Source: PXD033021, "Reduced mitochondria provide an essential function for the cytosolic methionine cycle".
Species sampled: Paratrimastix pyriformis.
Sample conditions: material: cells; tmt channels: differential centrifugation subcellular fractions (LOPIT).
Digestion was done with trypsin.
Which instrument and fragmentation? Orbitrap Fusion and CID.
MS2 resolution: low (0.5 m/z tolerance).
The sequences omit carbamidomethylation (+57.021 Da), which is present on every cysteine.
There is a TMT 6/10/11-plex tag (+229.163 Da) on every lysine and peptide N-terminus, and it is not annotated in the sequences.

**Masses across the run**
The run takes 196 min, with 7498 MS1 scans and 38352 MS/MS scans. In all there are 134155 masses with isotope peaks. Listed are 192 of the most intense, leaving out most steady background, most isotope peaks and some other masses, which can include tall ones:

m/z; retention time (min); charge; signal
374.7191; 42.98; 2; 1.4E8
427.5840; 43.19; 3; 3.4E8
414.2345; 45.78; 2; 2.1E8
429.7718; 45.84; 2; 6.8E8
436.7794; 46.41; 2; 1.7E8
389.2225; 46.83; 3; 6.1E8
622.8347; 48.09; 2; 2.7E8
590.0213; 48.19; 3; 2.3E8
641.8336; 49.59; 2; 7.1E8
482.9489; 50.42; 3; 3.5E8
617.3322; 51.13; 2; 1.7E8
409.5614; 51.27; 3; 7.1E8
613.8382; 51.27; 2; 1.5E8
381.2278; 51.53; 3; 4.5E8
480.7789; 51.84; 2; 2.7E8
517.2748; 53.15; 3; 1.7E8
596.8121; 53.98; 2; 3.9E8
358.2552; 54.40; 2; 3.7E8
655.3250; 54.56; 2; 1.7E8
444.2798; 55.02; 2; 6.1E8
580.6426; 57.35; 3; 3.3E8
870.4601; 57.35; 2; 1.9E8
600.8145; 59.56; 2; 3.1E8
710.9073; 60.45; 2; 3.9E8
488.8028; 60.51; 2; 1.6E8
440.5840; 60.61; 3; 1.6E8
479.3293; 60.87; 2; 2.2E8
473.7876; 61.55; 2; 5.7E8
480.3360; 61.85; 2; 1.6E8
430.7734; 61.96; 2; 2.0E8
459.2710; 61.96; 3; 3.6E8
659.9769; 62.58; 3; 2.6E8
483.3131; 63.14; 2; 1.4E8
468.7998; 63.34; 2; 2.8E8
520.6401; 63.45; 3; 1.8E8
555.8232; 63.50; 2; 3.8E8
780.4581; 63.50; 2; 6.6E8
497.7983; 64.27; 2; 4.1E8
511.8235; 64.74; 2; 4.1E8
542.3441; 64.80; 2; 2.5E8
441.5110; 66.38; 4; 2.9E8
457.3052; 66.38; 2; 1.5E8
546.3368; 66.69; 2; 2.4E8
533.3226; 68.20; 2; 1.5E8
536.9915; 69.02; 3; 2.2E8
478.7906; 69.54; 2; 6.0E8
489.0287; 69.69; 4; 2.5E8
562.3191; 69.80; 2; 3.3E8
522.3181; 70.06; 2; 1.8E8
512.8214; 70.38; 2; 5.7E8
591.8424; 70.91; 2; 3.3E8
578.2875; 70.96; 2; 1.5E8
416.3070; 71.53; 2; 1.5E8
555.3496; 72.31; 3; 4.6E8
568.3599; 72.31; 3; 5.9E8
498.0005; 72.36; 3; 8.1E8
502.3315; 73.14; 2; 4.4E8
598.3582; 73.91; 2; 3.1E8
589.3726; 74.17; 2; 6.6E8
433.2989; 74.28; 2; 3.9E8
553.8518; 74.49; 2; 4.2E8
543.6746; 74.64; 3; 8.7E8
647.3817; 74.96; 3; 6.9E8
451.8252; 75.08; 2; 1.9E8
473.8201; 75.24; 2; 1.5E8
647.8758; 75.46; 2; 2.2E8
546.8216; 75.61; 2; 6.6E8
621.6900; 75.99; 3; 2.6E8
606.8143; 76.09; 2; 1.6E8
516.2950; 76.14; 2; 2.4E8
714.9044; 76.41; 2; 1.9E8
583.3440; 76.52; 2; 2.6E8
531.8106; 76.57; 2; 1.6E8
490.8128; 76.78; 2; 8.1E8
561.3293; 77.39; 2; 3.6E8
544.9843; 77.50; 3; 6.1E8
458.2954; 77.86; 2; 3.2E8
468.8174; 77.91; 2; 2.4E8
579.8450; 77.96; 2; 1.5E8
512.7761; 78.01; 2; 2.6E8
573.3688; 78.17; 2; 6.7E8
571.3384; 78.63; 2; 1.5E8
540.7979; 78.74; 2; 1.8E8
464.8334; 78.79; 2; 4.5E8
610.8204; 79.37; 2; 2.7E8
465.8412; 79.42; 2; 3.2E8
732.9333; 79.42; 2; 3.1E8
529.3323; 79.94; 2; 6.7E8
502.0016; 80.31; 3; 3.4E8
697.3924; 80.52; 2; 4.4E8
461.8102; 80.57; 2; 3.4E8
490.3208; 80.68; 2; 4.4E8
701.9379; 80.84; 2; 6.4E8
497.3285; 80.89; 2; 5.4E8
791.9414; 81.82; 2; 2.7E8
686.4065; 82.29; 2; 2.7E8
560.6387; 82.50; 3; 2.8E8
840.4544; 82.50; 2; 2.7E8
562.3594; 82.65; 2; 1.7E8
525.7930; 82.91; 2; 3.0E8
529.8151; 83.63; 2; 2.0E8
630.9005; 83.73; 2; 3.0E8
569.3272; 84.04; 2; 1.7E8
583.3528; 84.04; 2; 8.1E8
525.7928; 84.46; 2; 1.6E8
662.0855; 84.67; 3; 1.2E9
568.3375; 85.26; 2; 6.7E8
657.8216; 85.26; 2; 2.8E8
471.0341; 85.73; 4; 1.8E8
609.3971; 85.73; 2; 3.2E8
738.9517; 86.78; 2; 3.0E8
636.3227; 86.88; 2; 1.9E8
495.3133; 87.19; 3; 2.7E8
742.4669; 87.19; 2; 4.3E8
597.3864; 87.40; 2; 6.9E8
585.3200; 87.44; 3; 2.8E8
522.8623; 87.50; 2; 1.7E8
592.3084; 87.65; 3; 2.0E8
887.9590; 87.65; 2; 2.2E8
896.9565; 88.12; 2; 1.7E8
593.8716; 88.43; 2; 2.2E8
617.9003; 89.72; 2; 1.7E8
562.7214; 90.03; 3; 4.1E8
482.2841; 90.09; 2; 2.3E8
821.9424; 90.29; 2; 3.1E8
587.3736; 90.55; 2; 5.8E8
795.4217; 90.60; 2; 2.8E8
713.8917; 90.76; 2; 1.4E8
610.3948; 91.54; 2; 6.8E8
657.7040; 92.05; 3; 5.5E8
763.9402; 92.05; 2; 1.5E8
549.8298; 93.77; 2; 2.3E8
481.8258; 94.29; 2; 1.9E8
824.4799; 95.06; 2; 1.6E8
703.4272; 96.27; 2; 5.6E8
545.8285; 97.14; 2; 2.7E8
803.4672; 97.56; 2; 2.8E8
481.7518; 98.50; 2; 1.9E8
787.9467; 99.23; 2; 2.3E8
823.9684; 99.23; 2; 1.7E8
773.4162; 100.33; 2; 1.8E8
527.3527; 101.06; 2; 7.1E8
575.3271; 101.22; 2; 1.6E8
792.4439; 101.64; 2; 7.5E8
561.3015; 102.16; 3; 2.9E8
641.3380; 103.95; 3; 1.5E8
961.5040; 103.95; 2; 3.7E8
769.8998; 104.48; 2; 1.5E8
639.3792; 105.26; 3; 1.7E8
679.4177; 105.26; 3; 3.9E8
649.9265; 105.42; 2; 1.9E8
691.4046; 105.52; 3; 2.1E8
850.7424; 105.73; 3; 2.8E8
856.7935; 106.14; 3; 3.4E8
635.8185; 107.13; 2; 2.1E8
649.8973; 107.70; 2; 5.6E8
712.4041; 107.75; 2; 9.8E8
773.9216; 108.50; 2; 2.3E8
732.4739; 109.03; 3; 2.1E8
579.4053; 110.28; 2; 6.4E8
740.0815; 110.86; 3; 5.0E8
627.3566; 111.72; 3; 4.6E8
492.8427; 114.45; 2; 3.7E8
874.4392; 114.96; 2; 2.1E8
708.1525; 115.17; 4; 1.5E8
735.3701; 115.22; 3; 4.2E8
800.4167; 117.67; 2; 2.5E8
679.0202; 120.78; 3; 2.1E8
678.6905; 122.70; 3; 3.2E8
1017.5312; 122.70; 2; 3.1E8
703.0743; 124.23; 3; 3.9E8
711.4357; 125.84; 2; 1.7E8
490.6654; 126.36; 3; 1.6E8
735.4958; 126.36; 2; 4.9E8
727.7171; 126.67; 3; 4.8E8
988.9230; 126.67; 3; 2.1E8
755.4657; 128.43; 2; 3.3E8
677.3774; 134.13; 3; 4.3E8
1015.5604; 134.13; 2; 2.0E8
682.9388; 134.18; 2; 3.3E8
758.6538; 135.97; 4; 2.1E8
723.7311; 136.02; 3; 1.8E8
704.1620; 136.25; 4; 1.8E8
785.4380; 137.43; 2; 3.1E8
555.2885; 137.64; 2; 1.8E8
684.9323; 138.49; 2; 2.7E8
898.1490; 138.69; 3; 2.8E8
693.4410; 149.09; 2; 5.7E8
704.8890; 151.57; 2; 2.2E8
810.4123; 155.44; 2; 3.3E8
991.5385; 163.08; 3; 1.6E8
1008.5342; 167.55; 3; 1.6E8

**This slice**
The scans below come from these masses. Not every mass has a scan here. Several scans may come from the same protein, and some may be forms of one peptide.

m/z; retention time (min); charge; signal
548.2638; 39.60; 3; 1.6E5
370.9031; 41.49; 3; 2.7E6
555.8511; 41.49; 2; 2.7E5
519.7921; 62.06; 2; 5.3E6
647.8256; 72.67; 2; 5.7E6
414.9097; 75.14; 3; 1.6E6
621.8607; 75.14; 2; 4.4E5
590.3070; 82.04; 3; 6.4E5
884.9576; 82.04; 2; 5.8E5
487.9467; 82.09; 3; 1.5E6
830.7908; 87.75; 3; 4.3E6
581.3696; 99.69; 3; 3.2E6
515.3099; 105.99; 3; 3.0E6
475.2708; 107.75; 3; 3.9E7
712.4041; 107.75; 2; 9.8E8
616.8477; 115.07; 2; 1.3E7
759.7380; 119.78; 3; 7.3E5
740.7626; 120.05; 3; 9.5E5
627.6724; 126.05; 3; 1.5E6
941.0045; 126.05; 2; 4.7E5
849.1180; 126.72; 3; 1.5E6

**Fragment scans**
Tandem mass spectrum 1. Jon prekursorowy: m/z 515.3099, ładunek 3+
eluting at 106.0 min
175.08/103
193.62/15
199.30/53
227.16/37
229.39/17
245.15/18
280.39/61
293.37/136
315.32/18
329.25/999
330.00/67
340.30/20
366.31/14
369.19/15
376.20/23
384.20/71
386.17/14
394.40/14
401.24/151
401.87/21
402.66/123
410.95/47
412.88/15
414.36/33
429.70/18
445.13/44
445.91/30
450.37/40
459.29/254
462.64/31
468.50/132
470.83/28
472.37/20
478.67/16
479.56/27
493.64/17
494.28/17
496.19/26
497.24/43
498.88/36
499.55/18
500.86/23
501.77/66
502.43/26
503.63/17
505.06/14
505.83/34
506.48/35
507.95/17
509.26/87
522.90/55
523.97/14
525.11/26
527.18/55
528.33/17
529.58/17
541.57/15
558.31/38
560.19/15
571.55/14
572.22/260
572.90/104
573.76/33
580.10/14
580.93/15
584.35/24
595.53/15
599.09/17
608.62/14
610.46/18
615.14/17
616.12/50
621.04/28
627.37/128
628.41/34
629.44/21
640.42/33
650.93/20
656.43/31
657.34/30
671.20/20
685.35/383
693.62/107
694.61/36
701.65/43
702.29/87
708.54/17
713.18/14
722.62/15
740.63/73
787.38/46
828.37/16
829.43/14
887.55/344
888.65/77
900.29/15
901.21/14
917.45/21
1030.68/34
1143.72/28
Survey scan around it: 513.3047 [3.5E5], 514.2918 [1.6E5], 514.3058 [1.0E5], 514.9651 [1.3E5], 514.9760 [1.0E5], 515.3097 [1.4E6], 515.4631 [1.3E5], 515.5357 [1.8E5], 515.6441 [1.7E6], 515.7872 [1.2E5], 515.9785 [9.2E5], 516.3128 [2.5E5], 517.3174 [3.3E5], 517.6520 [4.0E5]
Peak identities: 175.08 = y1 +R; 401.24 = y3 +PE; 627.37 = y5 +LL; 887.55 = y7 +FL; 501.77 = y8++ +D; 329.25 = b4++; 402.66 = b5++ +F; 459.29 = b6++ +L; 1030.68 = b7 +L; 1143.72 = b8 +L; 572.22 = b8++; 621.04 = b9++ +P; 685.35 = b10++ +E; 384.20 = y3-NH3; 497.24 = y4-NH3; 640.42 = b4-NH3; 509.26 = p-H2O+++; 628.41 = y5 isotope; 888.65 = y7 isotope
Best candidate: RVGDFLLLPER
Posterior probability: 0.99
From: Multidrug resistance-associated protein (PAPYR_3321, A0ABQ8UMA8)

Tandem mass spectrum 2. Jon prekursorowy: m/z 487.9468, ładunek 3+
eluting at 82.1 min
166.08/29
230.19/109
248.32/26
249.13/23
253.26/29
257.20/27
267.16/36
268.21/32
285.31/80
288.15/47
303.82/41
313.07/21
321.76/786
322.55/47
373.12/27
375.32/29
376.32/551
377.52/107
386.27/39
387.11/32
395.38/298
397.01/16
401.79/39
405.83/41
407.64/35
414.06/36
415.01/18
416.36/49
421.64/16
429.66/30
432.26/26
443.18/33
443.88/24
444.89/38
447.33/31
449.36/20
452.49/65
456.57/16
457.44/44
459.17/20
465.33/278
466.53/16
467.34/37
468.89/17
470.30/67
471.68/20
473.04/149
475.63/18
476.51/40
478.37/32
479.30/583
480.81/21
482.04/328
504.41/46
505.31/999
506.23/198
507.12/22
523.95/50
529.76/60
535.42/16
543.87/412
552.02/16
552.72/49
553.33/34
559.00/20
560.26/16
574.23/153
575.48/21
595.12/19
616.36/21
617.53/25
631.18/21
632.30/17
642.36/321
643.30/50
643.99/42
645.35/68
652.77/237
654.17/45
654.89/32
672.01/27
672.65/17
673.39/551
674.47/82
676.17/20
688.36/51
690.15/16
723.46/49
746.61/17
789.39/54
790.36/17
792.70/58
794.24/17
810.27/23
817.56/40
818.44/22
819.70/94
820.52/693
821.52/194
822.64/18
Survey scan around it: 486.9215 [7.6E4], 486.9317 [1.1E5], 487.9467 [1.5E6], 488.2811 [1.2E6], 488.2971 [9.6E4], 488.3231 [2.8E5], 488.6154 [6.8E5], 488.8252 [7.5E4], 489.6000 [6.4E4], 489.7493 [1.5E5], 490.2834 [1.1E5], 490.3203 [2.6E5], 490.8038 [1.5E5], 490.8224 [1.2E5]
Peak identities: 376.32 = y1 +K; 505.31 = y2 +E; 642.36 = y3 +H; 321.76 = y3++; 789.39 = y4 +F; 395.38 = y4++; 473.04 = y6++ +GV; 574.23 = b3 +WTG; 673.39 = b4 +V; 820.52 = b5 +F; 479.30 = b6++ +H; 543.87 = b7++ +E; 482.04 = p-H2O+++; 506.23 = y2 isotope; 643.30 = y3 isotope; 674.47 = b4 isotope; 790.36 = y4 isotope; 821.52 = b5 isotope
Best candidate: WTGVFHEK
Posterior probability: 0.99
From: Multidrug resistance-associated protein (PAPYR_3321, A0ABQ8UMA8)

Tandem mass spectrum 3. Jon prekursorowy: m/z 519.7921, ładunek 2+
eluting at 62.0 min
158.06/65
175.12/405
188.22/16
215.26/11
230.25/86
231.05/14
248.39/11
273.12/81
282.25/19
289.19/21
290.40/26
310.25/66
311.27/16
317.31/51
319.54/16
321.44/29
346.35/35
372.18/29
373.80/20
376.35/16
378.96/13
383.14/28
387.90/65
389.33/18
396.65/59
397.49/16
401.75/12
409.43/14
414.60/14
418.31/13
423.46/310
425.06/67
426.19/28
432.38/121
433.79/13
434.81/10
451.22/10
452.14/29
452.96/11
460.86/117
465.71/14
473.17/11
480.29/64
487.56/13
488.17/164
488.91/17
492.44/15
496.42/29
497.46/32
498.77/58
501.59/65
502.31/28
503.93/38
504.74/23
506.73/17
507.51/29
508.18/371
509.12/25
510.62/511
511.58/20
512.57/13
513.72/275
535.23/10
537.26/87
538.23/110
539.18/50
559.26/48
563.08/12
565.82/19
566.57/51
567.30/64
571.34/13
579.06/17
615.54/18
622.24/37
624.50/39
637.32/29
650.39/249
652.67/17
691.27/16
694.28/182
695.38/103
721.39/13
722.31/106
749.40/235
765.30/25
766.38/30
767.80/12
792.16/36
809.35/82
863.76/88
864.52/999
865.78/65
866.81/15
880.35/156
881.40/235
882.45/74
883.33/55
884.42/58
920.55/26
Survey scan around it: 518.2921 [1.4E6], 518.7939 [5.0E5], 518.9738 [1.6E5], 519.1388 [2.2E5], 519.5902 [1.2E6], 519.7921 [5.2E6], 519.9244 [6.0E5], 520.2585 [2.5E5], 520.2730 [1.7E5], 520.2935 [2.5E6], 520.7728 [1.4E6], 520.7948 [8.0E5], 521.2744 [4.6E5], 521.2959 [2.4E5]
Peak identities: 175.12 = y1 +R; 502.31 = y4 +LVD; 559.26 = y5 +G; 722.31 = y6 +Y; 317.31 = b1 +S; 480.29 = b2 +Y; 537.26 = b3 +G; 650.39 = b4 +L; 749.40 = b5 +V; 864.52 = b6 +D; 158.06 = y1-NH3; 273.12 = y2-NH3; 372.18 = y3-NH3; 289.19 = a1; 510.62 = p-H2O++
Best candidate: SYGLVDR
Posterior probability: 0.90
From: Multidrug resistance-associated protein (PAPYR_3321, A0ABQ8UMA8)

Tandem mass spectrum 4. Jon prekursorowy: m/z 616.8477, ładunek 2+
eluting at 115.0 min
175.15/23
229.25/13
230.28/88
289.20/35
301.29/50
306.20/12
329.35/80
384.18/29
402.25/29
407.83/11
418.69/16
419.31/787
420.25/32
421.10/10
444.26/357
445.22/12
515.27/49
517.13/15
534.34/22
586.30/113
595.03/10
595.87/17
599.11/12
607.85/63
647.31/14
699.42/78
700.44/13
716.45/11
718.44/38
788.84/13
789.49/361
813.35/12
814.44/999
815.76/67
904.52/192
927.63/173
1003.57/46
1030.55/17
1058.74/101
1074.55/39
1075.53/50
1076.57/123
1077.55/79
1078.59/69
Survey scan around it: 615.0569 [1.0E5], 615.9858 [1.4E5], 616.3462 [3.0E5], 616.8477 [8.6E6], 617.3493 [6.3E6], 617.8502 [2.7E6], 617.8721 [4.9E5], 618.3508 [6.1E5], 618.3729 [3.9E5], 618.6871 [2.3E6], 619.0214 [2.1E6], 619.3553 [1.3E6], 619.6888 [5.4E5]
Peak identities: 175.15 = y1 +R; 306.20 = y2 +M; 419.31 = y3 +L; 534.34 = y4 +D; 718.44 = y6 +AL; 789.49 = y7 +A; 904.52 = y8 +D; 329.35 = b1 +V; 444.26 = b2 +D; 515.27 = b3 +A; 586.30 = b4 +A; 699.42 = b5 +L; 814.44 = b6 +D; 927.63 = b7 +L; 1058.74 = b8 +M; 289.20 = y2-NH3; 402.25 = y3-NH3; 301.29 = a1; 607.85 = p-H2O++; 420.25 = y3 isotope; 445.22 = b2 isotope
Best candidate: VDAALDLMR
Posterior probability: 0.99
From: F-actin-capping protein subunit beta (PAPYR_4330, A0ABQ8UK54)

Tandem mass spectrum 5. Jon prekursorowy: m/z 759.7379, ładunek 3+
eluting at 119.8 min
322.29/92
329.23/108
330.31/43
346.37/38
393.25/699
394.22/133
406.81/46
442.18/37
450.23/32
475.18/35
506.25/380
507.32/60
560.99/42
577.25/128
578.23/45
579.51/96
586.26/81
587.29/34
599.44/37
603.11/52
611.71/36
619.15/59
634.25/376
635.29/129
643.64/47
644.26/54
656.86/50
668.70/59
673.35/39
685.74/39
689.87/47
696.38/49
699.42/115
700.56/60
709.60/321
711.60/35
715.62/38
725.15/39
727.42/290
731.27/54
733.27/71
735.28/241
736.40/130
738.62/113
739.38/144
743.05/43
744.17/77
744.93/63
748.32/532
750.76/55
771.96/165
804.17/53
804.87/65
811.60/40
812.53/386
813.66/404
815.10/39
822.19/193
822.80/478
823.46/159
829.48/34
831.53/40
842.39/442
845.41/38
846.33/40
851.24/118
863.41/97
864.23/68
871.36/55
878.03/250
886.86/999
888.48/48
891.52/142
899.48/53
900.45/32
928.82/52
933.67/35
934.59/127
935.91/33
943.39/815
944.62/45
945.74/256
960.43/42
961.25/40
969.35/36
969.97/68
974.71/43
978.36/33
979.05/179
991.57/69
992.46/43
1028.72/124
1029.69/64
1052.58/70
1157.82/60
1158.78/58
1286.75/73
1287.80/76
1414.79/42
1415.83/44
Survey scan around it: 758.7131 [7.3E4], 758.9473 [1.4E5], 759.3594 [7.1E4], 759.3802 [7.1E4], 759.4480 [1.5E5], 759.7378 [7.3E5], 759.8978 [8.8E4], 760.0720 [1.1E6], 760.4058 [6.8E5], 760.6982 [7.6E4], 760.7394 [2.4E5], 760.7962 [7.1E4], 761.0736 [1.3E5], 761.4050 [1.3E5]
Peak identities: 322.29 = y2 +M(ox)R; 393.25 = y3 +A; 506.25 = y4 +I; 577.25 = y5 +A; 634.25 = y6 +G; 735.28 = y7 +T; 863.41 = y8 +Q; 991.57 = y9 +Q; 689.87 = y12++ +EEE; 733.27 = y13++ +S; 586.26 = b4; 699.42 = b5 +L; 812.53 = b6 +I; 899.48 = b7 +S; 1028.72 = b8 +E; 579.51 = b9++ +E; 1286.75 = b10 +E; 1414.79 = b11 +Q; 771.96 = b12++ +Q; 822.80 = b13++ +T; 851.24 = b14++ +G; 886.86 = b15++ +A; 943.39 = b16++ +I; 845.41 = y8-H2O; 813.66 = b13-H2O++; 394.22 = y3 isotope; 507.32 = y4 isotope; 578.23 = y5 isotope; 587.29 = b4 isotope; 635.29 = y6 isotope; 700.56 = b5 isotope; 736.40 = y7 isotope; 864.23 = y8 isotope; 900.45 = b7 isotope; 992.46 = y9 isotope; 1029.69 = b8 isotope; 1415.83 = b11 isotope
Best candidate: AALTLISEEEQQTGAIAM(ox)R
Posterior probability: 0.99
From: Multidrug resistance-associated protein (PAPYR_3321, A0ABQ8UMA8)

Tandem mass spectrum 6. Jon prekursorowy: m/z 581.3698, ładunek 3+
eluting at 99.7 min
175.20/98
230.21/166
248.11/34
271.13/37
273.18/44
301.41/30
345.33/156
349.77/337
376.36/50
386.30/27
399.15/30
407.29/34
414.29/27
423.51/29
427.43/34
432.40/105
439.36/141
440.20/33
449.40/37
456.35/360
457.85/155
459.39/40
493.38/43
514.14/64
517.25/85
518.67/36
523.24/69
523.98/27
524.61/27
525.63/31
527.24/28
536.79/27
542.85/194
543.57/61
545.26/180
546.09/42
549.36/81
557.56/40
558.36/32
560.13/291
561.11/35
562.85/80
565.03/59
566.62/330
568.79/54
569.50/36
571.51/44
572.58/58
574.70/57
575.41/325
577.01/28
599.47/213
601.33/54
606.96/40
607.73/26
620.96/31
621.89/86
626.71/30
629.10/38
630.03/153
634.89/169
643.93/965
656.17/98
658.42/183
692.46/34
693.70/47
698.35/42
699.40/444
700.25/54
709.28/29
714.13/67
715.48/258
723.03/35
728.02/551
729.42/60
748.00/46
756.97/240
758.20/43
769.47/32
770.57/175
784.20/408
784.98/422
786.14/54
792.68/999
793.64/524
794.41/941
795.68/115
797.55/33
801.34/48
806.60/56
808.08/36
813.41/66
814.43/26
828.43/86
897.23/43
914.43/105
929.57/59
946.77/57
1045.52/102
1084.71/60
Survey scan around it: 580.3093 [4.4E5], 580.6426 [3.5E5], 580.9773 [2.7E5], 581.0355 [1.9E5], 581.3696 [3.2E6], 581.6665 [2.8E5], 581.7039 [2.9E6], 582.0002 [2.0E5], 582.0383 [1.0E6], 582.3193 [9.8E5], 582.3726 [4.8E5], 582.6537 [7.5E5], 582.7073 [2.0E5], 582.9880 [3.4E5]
Peak identities: 175.20 = y1 +R; 456.35 = y4 +PAI; 457.85 = y6++ +TK; 1084.71 = y8 +GI; 542.85 = y8++; 599.47 = y9++ +L; 656.17 = y10++ +I; 699.40 = y11++ +S; 345.33 = b1 +D; 432.40 = b2 +S; 545.26 = b3 +I; 658.42 = b4 +L; 715.48 = b5 +G; 828.43 = b6 +I; 929.57 = b7 +T; 643.93 = b8++ +K; 692.46 = b9++ +P; 728.02 = b10++ +A; 784.98 = b11++ +I; 439.36 = y4-NH3; 795.68 = y5-H2O; 414.29 = b2-H2O; 634.89 = b8-H2O++; 575.41 = p-H2O+++; 440.20 = y4-NH3 isotope; 546.09 = b3 isotope
Best candidate: DSILGITKPAIR
Posterior probability: 0.99
From: Histone H4 (PAPYR_1215, A0ABQ8UHJ3)

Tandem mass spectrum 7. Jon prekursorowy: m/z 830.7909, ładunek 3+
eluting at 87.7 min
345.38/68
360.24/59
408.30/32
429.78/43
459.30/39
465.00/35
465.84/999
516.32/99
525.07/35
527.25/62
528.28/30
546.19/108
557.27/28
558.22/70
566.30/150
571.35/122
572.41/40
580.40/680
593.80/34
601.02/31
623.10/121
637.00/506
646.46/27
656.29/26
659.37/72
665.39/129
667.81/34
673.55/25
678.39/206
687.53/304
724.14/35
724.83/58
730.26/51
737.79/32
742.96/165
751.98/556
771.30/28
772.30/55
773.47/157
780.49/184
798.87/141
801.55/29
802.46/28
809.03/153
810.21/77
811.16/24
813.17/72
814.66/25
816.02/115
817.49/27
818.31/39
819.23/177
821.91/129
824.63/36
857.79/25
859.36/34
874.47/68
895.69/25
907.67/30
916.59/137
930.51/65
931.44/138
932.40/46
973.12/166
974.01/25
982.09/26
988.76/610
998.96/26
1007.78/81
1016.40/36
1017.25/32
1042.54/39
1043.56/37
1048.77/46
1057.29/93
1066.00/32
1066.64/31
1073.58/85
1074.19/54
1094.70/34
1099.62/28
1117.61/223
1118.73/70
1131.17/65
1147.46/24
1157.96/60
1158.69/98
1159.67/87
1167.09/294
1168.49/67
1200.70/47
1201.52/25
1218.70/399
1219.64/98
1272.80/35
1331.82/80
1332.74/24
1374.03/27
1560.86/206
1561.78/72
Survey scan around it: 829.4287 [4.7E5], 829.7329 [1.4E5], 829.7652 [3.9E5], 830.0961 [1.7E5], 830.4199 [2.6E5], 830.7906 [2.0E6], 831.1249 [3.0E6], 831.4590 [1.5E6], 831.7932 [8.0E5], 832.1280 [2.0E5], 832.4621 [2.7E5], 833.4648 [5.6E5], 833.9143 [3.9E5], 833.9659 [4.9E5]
Peak identities: 360.24 = y3 +GQR; 459.30 = y4 +V; 659.37 = y6 +LS; 773.47 = y7 +N; 874.47 = y8 +T; 931.44 = y9 +G; 988.76 = y10 +G; 1117.61 = y11 +E; 1218.70 = y12 +T; 1331.82 = y13 +I; 1560.86 = y15 +TQ; 1073.58 = y18++ +KLD; 345.38 = b1 +D; 408.30 = b3++ +KL; 465.84 = b4++ +D; 516.32 = b5++ +T; 580.40 = b6++ +Q; 1272.80 = b7 +I; 637.00 = b7++; 687.53 = b8++ +T; 751.98 = b9++ +E; 780.49 = b10++ +G; 809.03 = b11++ +G; 916.59 = b13++ +TN; 973.12 = b14++ +L; 1094.70 = b17++ +SVG; 1158.69 = b18++ +Q; 1099.62 = y11-H2O; 742.96 = b9-H2O++; 1007.78 = b15-H2O++; 1057.29 = b16-H2O++; 932.40 = y9 isotope; 1118.73 = y11 isotope; 1219.64 = y12 isotope; 1332.74 = y13 isotope; 1561.78 = y15 isotope
Best candidate: DKLDTQITEGGTNLSVGQR
Posterior probability: 0.99
From: Multidrug resistance-associated protein (PAPYR_3321, A0ABQ8UMA8)

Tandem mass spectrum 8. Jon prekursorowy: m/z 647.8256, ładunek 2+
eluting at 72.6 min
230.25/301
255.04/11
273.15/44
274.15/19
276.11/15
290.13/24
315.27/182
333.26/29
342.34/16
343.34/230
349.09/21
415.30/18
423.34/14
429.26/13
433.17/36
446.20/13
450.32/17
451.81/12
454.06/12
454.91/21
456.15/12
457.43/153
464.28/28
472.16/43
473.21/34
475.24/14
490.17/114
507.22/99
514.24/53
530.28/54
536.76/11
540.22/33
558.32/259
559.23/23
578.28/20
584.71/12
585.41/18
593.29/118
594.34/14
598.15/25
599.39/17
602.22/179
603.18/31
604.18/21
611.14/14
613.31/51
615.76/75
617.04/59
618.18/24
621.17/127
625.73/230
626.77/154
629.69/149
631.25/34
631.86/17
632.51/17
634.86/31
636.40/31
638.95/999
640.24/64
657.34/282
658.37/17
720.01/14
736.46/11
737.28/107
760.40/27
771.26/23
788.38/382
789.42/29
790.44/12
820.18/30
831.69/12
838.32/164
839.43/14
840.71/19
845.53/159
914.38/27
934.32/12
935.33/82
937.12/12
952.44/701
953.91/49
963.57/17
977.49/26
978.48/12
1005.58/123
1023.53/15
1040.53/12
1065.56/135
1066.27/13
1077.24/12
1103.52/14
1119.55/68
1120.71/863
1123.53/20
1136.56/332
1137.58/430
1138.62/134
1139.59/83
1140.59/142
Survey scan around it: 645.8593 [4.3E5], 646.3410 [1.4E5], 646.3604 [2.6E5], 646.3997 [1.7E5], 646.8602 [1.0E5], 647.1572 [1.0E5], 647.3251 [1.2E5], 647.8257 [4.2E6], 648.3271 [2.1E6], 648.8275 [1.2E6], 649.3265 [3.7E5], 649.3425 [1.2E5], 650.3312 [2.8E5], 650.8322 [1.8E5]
Peak identities: 290.13 = y2 +DR; 507.22 = y4 +GC; 737.28 = y6 +VM; 838.32 = y7 +T; 952.44 = y8 +N; 343.34 = b1 +I; 457.43 = b2 +N; 558.32 = b3 +T; 657.34 = b4 +V; 788.38 = b5 +M; 845.53 = b6 +G; 1005.58 = b7 +C; 1120.71 = b8 +D; 273.15 = y2-NH3; 433.17 = y3-NH3; 490.17 = y4-NH3; 621.17 = y5-NH3; 935.33 = y8-NH3; 315.27 = a1; 530.28 = a3; 638.95 = p-H2O++; 559.23 = b3 isotope; 658.37 = b4 isotope; 789.42 = b5 isotope; 839.43 = y7 isotope
Best candidate: INTVMGCDR
Posterior probability: 0.99
From: Multidrug resistance-associated protein (PAPYR_3321, A0ABQ8UMA8)

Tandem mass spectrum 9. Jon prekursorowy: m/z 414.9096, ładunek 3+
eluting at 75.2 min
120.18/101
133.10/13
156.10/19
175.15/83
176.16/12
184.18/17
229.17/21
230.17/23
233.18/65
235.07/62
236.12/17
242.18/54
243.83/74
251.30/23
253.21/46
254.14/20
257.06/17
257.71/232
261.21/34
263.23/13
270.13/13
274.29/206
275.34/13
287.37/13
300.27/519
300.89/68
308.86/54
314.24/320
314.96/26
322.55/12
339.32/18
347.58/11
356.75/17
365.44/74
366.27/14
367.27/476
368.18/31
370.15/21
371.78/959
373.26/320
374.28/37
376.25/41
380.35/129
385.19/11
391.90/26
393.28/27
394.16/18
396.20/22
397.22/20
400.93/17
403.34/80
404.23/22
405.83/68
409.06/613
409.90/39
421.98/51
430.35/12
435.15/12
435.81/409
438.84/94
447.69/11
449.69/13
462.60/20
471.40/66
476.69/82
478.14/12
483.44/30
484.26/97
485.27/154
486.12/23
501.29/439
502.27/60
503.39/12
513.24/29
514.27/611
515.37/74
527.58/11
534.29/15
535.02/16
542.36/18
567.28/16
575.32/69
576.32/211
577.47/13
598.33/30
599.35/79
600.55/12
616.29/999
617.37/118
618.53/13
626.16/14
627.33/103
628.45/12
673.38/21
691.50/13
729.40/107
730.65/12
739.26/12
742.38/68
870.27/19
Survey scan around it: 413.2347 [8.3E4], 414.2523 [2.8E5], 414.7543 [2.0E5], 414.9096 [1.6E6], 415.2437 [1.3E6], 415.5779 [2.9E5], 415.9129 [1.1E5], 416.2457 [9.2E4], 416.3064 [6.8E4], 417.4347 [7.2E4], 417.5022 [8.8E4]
Peak identities: 175.15 = y1 +R; 274.29 = y2 +V; 373.26 = y3 +V; 501.29 = y4 +Q; 251.30 = y4++; 616.29 = y5 +D; 308.86 = y5++; 729.40 = y6 +L; 365.44 = y6++; 438.84 = y7++ +F; 367.27 = b1 +H; 514.27 = b2 +F; 257.71 = b2++; 627.33 = b3 +L; 314.24 = b3++; 742.38 = b4 +D; 371.78 = b4++; 435.81 = b5++ +Q; 485.27 = b6++ +V; 484.26 = y4-NH3; 598.33 = y5-H2O; 476.69 = b6-NH3++ or b6-H2O++; 409.06 = p-H2O+++; 120.18 = immonium F; 368.18 = b1 isotope; 374.28 = y3 isotope; 502.27 = y4 isotope; 515.37 = b2 isotope; 617.37 = y5 isotope; 628.45 = b3 isotope
Best candidate: HFLDQVVR
Posterior probability: 0.99
From: Histone H4 (PAPYR_1215, A0ABQ8UHJ3)

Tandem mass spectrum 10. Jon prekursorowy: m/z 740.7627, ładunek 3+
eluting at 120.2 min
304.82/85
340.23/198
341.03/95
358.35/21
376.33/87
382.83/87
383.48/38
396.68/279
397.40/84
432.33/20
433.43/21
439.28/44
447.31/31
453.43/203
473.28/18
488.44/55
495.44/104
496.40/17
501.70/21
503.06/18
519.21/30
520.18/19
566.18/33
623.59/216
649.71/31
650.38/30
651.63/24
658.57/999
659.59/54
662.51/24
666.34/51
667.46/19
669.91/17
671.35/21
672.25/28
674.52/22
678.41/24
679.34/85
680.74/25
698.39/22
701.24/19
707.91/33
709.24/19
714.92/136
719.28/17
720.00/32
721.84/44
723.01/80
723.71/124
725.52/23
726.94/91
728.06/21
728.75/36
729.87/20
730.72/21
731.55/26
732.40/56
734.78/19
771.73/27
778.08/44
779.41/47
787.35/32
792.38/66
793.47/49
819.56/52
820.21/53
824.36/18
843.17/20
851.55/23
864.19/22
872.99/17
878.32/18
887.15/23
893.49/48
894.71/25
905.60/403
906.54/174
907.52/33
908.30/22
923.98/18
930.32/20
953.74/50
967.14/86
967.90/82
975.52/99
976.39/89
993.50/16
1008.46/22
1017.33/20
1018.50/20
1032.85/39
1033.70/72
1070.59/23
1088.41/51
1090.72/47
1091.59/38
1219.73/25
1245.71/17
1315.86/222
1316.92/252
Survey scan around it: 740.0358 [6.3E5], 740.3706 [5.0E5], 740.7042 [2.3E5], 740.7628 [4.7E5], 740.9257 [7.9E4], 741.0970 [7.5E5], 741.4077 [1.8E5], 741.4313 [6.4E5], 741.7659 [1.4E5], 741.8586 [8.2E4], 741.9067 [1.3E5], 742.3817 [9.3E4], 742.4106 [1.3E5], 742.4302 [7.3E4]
Peak identities: 432.33 = y4; 519.21 = y5 +S; 666.34 = y6 +F; 779.41 = y7 +L; 975.52 = y9 +PV; 488.44 = y9++; 1090.72 = y10 +D; 1315.86 = y12 +PQ; 658.57 = y12++; 714.92 = y13++ +I; 495.44 = b2 +QH; 304.82 = b3++ +I; 679.34 = b4 +A; 340.23 = b4++; 792.38 = b5 +I; 396.68 = b5++; 905.60 = b6 +I; 453.43 = b6++; 1245.71 = b9 +PQD; 623.59 = b9++; 778.08 = b12++ +PVL; 851.55 = b13++ +F; 967.14 = b16++ +SGS; 496.40 = b2 isotope; 667.46 = y6 isotope; 906.54 = b6 isotope; 1091.59 = y10 isotope
Best candidate: QHIAIIPQDPVLFSGSLR
Posterior probability: 0.99
From: Multidrug resistance-associated protein (PAPYR_3321, A0ABQ8UMA8)

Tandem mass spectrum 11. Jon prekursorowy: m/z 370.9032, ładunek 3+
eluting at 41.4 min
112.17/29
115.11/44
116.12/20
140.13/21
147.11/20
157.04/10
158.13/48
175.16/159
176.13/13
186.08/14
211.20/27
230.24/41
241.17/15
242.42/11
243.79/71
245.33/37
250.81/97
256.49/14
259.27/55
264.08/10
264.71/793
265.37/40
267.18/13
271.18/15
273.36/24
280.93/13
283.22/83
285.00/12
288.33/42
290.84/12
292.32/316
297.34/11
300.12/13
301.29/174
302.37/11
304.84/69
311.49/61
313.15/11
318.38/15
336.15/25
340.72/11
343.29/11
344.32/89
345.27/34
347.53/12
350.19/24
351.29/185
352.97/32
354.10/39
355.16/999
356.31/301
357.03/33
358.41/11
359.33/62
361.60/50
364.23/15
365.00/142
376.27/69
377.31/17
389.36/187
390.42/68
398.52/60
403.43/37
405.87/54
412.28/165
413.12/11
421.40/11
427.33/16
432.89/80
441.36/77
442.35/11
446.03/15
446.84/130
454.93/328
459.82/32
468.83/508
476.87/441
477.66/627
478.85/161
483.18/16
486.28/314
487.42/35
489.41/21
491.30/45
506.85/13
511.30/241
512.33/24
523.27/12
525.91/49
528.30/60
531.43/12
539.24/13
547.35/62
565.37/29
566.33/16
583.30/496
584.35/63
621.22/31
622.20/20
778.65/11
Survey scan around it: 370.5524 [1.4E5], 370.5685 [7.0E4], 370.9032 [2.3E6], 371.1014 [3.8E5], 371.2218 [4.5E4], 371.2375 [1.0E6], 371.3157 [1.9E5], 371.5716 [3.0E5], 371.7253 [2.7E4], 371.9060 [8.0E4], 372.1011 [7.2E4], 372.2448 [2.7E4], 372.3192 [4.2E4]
Peak identities: 175.16 = y1 +R; 288.33 = y2 +L; 389.36 = y3 +T; 486.28 = y4 +P; 243.79 = y4++; 583.30 = y5 +P; 292.32 = y5++; 405.87 = y7++ +AR; 301.29 = b1 +A; 528.30 = b3 +AR; 264.71 = b3++; 412.28 = b6++ +PPT; 468.83 = b7++ +L; 283.22 = y5-H2O++; 511.30 = b3-NH3; 344.32 = a2; 365.00 = p-H2O+++; 390.42 = y3 isotope; 487.42 = y4 isotope; 512.33 = b3-NH3 isotope; 584.35 = y5 isotope
Best candidate: AARPPTLR
Posterior probability: 0.99
From: Multidrug resistance-associated protein (PAPYR_3321, A0ABQ8UMA8)

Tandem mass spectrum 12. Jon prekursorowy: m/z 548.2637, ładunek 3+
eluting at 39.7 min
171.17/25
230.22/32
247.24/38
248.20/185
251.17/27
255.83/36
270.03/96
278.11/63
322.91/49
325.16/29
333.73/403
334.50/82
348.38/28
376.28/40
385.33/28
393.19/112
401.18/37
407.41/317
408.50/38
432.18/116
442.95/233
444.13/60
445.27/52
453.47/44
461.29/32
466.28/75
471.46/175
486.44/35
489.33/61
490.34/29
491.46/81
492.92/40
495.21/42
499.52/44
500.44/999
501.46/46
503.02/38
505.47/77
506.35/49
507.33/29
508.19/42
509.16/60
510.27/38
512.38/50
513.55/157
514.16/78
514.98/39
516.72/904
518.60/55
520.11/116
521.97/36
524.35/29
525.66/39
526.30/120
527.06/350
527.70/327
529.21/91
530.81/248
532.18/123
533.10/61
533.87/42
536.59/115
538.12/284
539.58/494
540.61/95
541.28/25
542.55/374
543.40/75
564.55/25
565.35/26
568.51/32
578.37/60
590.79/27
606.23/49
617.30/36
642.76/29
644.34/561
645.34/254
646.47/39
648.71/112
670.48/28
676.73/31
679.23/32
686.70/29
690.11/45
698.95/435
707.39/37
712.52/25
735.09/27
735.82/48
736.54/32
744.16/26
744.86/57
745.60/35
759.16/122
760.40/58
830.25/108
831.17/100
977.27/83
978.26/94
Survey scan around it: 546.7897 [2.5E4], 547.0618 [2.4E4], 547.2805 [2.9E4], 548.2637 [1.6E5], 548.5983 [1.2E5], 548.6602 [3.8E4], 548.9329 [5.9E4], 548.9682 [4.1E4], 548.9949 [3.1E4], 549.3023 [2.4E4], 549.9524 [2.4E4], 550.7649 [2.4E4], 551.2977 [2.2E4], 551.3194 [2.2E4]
Peak identities: 432.18 = y3 +QER; 644.34 = y5 +PD; 759.16 = y6 +D; 830.25 = y7 +A; 977.27 = y8 +F; 401.18 = b2 +NG; 538.12 = b3 +H; 270.03 = b3++; 333.73 = b4++ +Q; 407.41 = b5++ +F; 442.95 = b6++ +A; 500.44 = b7++ +D; 529.21 = y4-H2O; 520.11 = b3-H2O; 542.55 = p-H2O+++; 645.34 = y5 isotope
Best candidate: NGHQFADPDQER
Posterior probability: 0.99
From: folate gamma-glutamyl hydrolase (PAPYR_7443, A0ABQ8UD24)

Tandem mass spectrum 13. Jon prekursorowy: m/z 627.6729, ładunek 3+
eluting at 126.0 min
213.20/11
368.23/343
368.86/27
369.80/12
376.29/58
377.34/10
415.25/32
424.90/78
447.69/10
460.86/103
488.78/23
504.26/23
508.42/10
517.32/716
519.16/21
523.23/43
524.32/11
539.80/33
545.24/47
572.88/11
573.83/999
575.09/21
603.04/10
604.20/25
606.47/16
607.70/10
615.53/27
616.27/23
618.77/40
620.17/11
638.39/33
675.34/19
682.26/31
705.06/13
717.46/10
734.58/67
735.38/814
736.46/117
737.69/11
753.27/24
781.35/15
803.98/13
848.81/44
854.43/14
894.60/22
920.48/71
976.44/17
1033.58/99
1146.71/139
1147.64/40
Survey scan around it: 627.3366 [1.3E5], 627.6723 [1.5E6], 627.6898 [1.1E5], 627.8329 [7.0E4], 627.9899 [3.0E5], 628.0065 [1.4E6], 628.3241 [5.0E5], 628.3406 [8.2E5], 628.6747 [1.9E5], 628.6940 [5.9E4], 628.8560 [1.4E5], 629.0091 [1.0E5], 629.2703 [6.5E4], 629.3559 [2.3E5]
Peak identities: 376.29 = y1 +K; 523.23 = y2 +F; 638.39 = y3 +D; 735.38 = y4 +P; 368.23 = y4++; 424.90 = y5++ +L; 920.48 = b6; 460.86 = b6++; 1033.58 = b7 +L; 1146.71 = b8 +L; 573.83 = b8++; 377.34 = y1 isotope; 524.32 = y2 isotope; 736.46 = y4 isotope; 1147.64 = b8 isotope
Best candidate: CVEACALLPDFK
Posterior probability: 0.99
From: Multidrug resistance-associated protein (PAPYR_3321, A0ABQ8UMA8)

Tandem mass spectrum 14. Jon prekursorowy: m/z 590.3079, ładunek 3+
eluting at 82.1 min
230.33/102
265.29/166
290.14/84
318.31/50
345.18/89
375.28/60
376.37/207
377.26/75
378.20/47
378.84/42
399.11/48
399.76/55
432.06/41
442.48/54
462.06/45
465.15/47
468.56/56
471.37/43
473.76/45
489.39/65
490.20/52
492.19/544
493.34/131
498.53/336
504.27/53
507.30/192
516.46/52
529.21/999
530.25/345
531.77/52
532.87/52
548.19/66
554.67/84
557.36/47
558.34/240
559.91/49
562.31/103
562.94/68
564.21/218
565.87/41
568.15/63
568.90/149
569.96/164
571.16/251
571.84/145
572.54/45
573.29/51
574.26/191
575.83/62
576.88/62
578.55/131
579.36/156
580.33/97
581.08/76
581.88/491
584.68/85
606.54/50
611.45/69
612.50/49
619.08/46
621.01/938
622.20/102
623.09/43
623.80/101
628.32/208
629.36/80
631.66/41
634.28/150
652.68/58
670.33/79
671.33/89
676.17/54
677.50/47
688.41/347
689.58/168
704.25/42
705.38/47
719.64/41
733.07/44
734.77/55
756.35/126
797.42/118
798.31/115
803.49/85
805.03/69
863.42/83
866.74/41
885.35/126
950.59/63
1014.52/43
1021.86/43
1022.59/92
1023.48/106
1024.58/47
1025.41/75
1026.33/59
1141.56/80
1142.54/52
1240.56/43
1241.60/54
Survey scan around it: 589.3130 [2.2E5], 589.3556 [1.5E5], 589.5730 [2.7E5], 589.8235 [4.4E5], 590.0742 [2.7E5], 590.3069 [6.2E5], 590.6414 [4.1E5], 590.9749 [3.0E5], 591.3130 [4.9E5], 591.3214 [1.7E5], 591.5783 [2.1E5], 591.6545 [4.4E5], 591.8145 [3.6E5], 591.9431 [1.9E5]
Peak identities: 529.21 = y4; 265.29 = y4++; 628.32 = y5 +V; 756.35 = y6 +Q; 378.84 = y6++; 885.35 = y7 +E; 471.37 = b2 +IQ; 634.28 = b3 +Y; 797.42 = b4 +Y; 507.30 = b6++ +SE; 1141.56 = b7 +Q; 571.16 = b7++; 1240.56 = b8 +V; 621.01 = b8++; 498.53 = b6-H2O++; 562.31 = b7-H2O++; 530.25 = y4 isotope; 629.36 = y5 isotope; 1142.54 = b7 isotope
Best candidate: IQYYSEQVPQER
Posterior probability: 0.99
From: a variant or close relative of Multidrug resistance-associated protein (PAPYR_3321, A0ABQ8UMA8)

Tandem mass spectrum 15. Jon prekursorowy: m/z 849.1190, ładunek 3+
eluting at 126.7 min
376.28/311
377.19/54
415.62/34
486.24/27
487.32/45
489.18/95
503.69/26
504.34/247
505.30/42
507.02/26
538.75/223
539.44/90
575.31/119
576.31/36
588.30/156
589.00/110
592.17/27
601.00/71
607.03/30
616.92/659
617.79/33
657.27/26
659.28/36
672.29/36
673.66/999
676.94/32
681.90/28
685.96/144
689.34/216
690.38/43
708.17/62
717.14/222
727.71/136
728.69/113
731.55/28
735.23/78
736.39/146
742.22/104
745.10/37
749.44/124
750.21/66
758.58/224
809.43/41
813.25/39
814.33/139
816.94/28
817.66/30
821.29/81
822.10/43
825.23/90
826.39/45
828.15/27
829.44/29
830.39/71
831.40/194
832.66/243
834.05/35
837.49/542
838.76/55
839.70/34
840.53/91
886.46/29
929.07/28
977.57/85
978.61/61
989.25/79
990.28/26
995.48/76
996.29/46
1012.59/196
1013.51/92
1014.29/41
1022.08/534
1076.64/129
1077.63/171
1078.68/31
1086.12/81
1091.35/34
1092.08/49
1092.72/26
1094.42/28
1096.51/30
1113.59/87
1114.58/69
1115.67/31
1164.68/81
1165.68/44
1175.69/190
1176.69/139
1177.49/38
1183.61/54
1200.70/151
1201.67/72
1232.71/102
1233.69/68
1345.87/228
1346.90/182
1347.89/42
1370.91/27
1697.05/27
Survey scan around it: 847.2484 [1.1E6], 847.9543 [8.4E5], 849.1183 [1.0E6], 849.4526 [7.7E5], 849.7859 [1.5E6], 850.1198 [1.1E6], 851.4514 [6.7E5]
Peak identities: 376.28 = y1 +K; 504.34 = y2 +Q; 575.31 = y3 +A; 689.34 = y4 +N; 1012.59 = y6 +YC; 1113.59 = y7 +T; 1200.70 = y8 +S; 685.96 = y10++ +GI; 830.39 = b5; 977.57 = b6 +F; 1076.64 = b7 +V; 1175.69 = b8 +V; 1232.71 = b9 +G; 616.92 = b9++; 1345.87 = b10 +I; 673.66 = b10++; 717.14 = b11++ +S; 1697.05 = b13 +TY; 929.07 = b14++ +C; 487.32 = y2-NH3; 831.40 = y5-H2O; 995.48 = y6-NH3; 1183.61 = y8-NH3; 758.58 = b12-H2O++; 377.19 = y1 isotope; 505.30 = y2 isotope; 576.31 = y3 isotope; 690.38 = y4 isotope; 978.61 = b6 isotope; 996.29 = y6-NH3 isotope; 1013.51 = y6 isotope; 1114.58 = y7 isotope; 1176.69 = b8 isotope; 1201.67 = y8 isotope; 1233.69 = b9 isotope; 1346.90 = b10 isotope
Best candidate: ITEQEFVVGISTYCNAQK
Posterior probability: 0.99
From: Uncharacterized protein (PAPYR_4211, A0ABQ8UQ28)

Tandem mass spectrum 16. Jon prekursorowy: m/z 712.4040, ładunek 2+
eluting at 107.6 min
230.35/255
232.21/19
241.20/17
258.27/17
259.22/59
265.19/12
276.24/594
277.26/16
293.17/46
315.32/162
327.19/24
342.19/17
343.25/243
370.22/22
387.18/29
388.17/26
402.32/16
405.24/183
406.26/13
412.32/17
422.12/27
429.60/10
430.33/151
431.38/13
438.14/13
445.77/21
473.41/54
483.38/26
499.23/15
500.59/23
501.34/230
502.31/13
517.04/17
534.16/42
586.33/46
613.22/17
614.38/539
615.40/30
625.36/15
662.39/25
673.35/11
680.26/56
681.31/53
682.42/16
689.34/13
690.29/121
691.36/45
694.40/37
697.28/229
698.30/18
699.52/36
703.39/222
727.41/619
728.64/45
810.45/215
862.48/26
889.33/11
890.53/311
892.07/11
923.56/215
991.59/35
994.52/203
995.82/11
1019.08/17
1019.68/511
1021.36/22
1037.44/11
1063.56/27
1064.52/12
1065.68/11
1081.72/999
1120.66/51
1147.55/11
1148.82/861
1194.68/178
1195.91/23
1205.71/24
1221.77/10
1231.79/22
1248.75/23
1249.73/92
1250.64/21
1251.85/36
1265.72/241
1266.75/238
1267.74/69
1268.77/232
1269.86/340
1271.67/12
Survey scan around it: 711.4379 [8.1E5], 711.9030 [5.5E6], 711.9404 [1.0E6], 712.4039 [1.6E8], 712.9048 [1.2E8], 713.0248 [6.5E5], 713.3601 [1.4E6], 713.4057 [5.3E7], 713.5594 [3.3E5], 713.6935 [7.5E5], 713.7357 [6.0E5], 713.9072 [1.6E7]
Peak identities: 276.24 = y2 +TR; 405.24 = y3 +E; 534.16 = y4 +E; 697.28 = y5 +Y; 810.45 = y6 +I; 923.56 = y7 +L; 994.52 = y8 +A; 1081.72 = y9 +S; 343.25 = b1 +I; 430.33 = b2 +S; 501.34 = b3 +A; 614.38 = b4 +L; 727.41 = b5 +I; 890.53 = b6 +Y; 1019.68 = b7 +E; 1148.82 = b8 +E; 1249.73 = b9 +T; 259.22 = y2-NH3; 387.18 = y3-H2O; 680.26 = y5-NH3; 1063.56 = y9-H2O; 483.38 = b3-H2O; 1231.79 = b9-H2O; 315.32 = a1; 473.41 = a3; 699.52 = a5; 991.59 = a7; 1120.66 = a8; 703.39 = p-H2O++; 406.26 = y3 isotope; 431.38 = b2 isotope; 502.31 = b3 isotope; 615.40 = b4 isotope; 698.30 = y5 isotope; 1250.64 = b9 isotope
Best candidate: ISALIYEETR
Posterior probability: 0.99
From: Histone H4 (PAPYR_1215, A0ABQ8UHJ3)

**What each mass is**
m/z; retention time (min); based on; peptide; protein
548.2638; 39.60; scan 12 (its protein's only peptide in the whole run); NGHQFADPDQER; folate gamma-glutamyl hydrolase (A0ABQ8UD24) (rests on one peptide)
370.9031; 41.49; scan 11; AARPPTLR; Multidrug resistance-associated protein (A0ABQ8UMA8)
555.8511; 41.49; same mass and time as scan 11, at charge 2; AARPPTLR; Multidrug resistance-associated protein (A0ABQ8UMA8)
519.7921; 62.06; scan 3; SYGLVDR; Multidrug resistance-associated protein (A0ABQ8UMA8)
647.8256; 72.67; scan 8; INTVMGCDR; Multidrug resistance-associated protein (A0ABQ8UMA8)
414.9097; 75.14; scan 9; HFLDQVVR; Histone H4 (A0ABQ8UHJ3)
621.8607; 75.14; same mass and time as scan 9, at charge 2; HFLDQVVR; Histone H4 (A0ABQ8UHJ3)
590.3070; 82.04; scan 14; IQYYSEQVPQER; a variant or close relative of Multidrug resistance-associated protein (A0ABQ8UMA8)
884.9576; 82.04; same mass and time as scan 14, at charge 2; IQYYSEQVPQER; a variant or close relative of Multidrug resistance-associated protein (A0ABQ8UMA8)
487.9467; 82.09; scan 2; WTGVFHEK; Multidrug resistance-associated protein (A0ABQ8UMA8)
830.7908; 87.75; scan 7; DKLDTQITEGGTNLSVGQR; Multidrug resistance-associated protein (A0ABQ8UMA8)
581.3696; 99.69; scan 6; DSILGITKPAIR; Histone H4 (A0ABQ8UHJ3)
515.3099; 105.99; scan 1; RVGDFLLLPER; Multidrug resistance-associated protein (A0ABQ8UMA8)
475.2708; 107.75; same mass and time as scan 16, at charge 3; ISALIYEETR; Histone H4 (A0ABQ8UHJ3)
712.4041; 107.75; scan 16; ISALIYEETR; Histone H4 (A0ABQ8UHJ3)
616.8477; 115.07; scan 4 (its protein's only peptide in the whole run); VDAALDLMR; F-actin-capping protein subunit beta (A0ABQ8UK54) (rests on one peptide)
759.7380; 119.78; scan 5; AALTLISEEEQQTGAIAM(ox)R; Multidrug resistance-associated protein (A0ABQ8UMA8)
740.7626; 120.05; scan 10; QHIAIIPQDPVLFSGSLR; Multidrug resistance-associated protein (A0ABQ8UMA8)
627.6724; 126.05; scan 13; CVEACALLPDFK; Multidrug resistance-associated protein (A0ABQ8UMA8)
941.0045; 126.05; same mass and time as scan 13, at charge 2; CVEACALLPDFK; Multidrug resistance-associated protein (A0ABQ8UMA8)
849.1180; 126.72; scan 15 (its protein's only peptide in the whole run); ITEQEFVVGISTYCNAQK; Uncharacterized protein (A0ABQ8UQ28) (rests on one peptide)

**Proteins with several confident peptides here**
- Scans 1, 2, 3, 5, 7, 8, 10, 11, 13 and 14: 10 peptides of Multidrug resistance-associated protein (PAPYR_3321, A0ABQ8UMA8) or of its close relatives.
- Scans 6, 9 and 16: 3 peptides of Histone H4 (PAPYR_1215, A0ABQ8UHJ3). These scans cover residues 25-36, 47-56 and 61-68 of its 103 residues.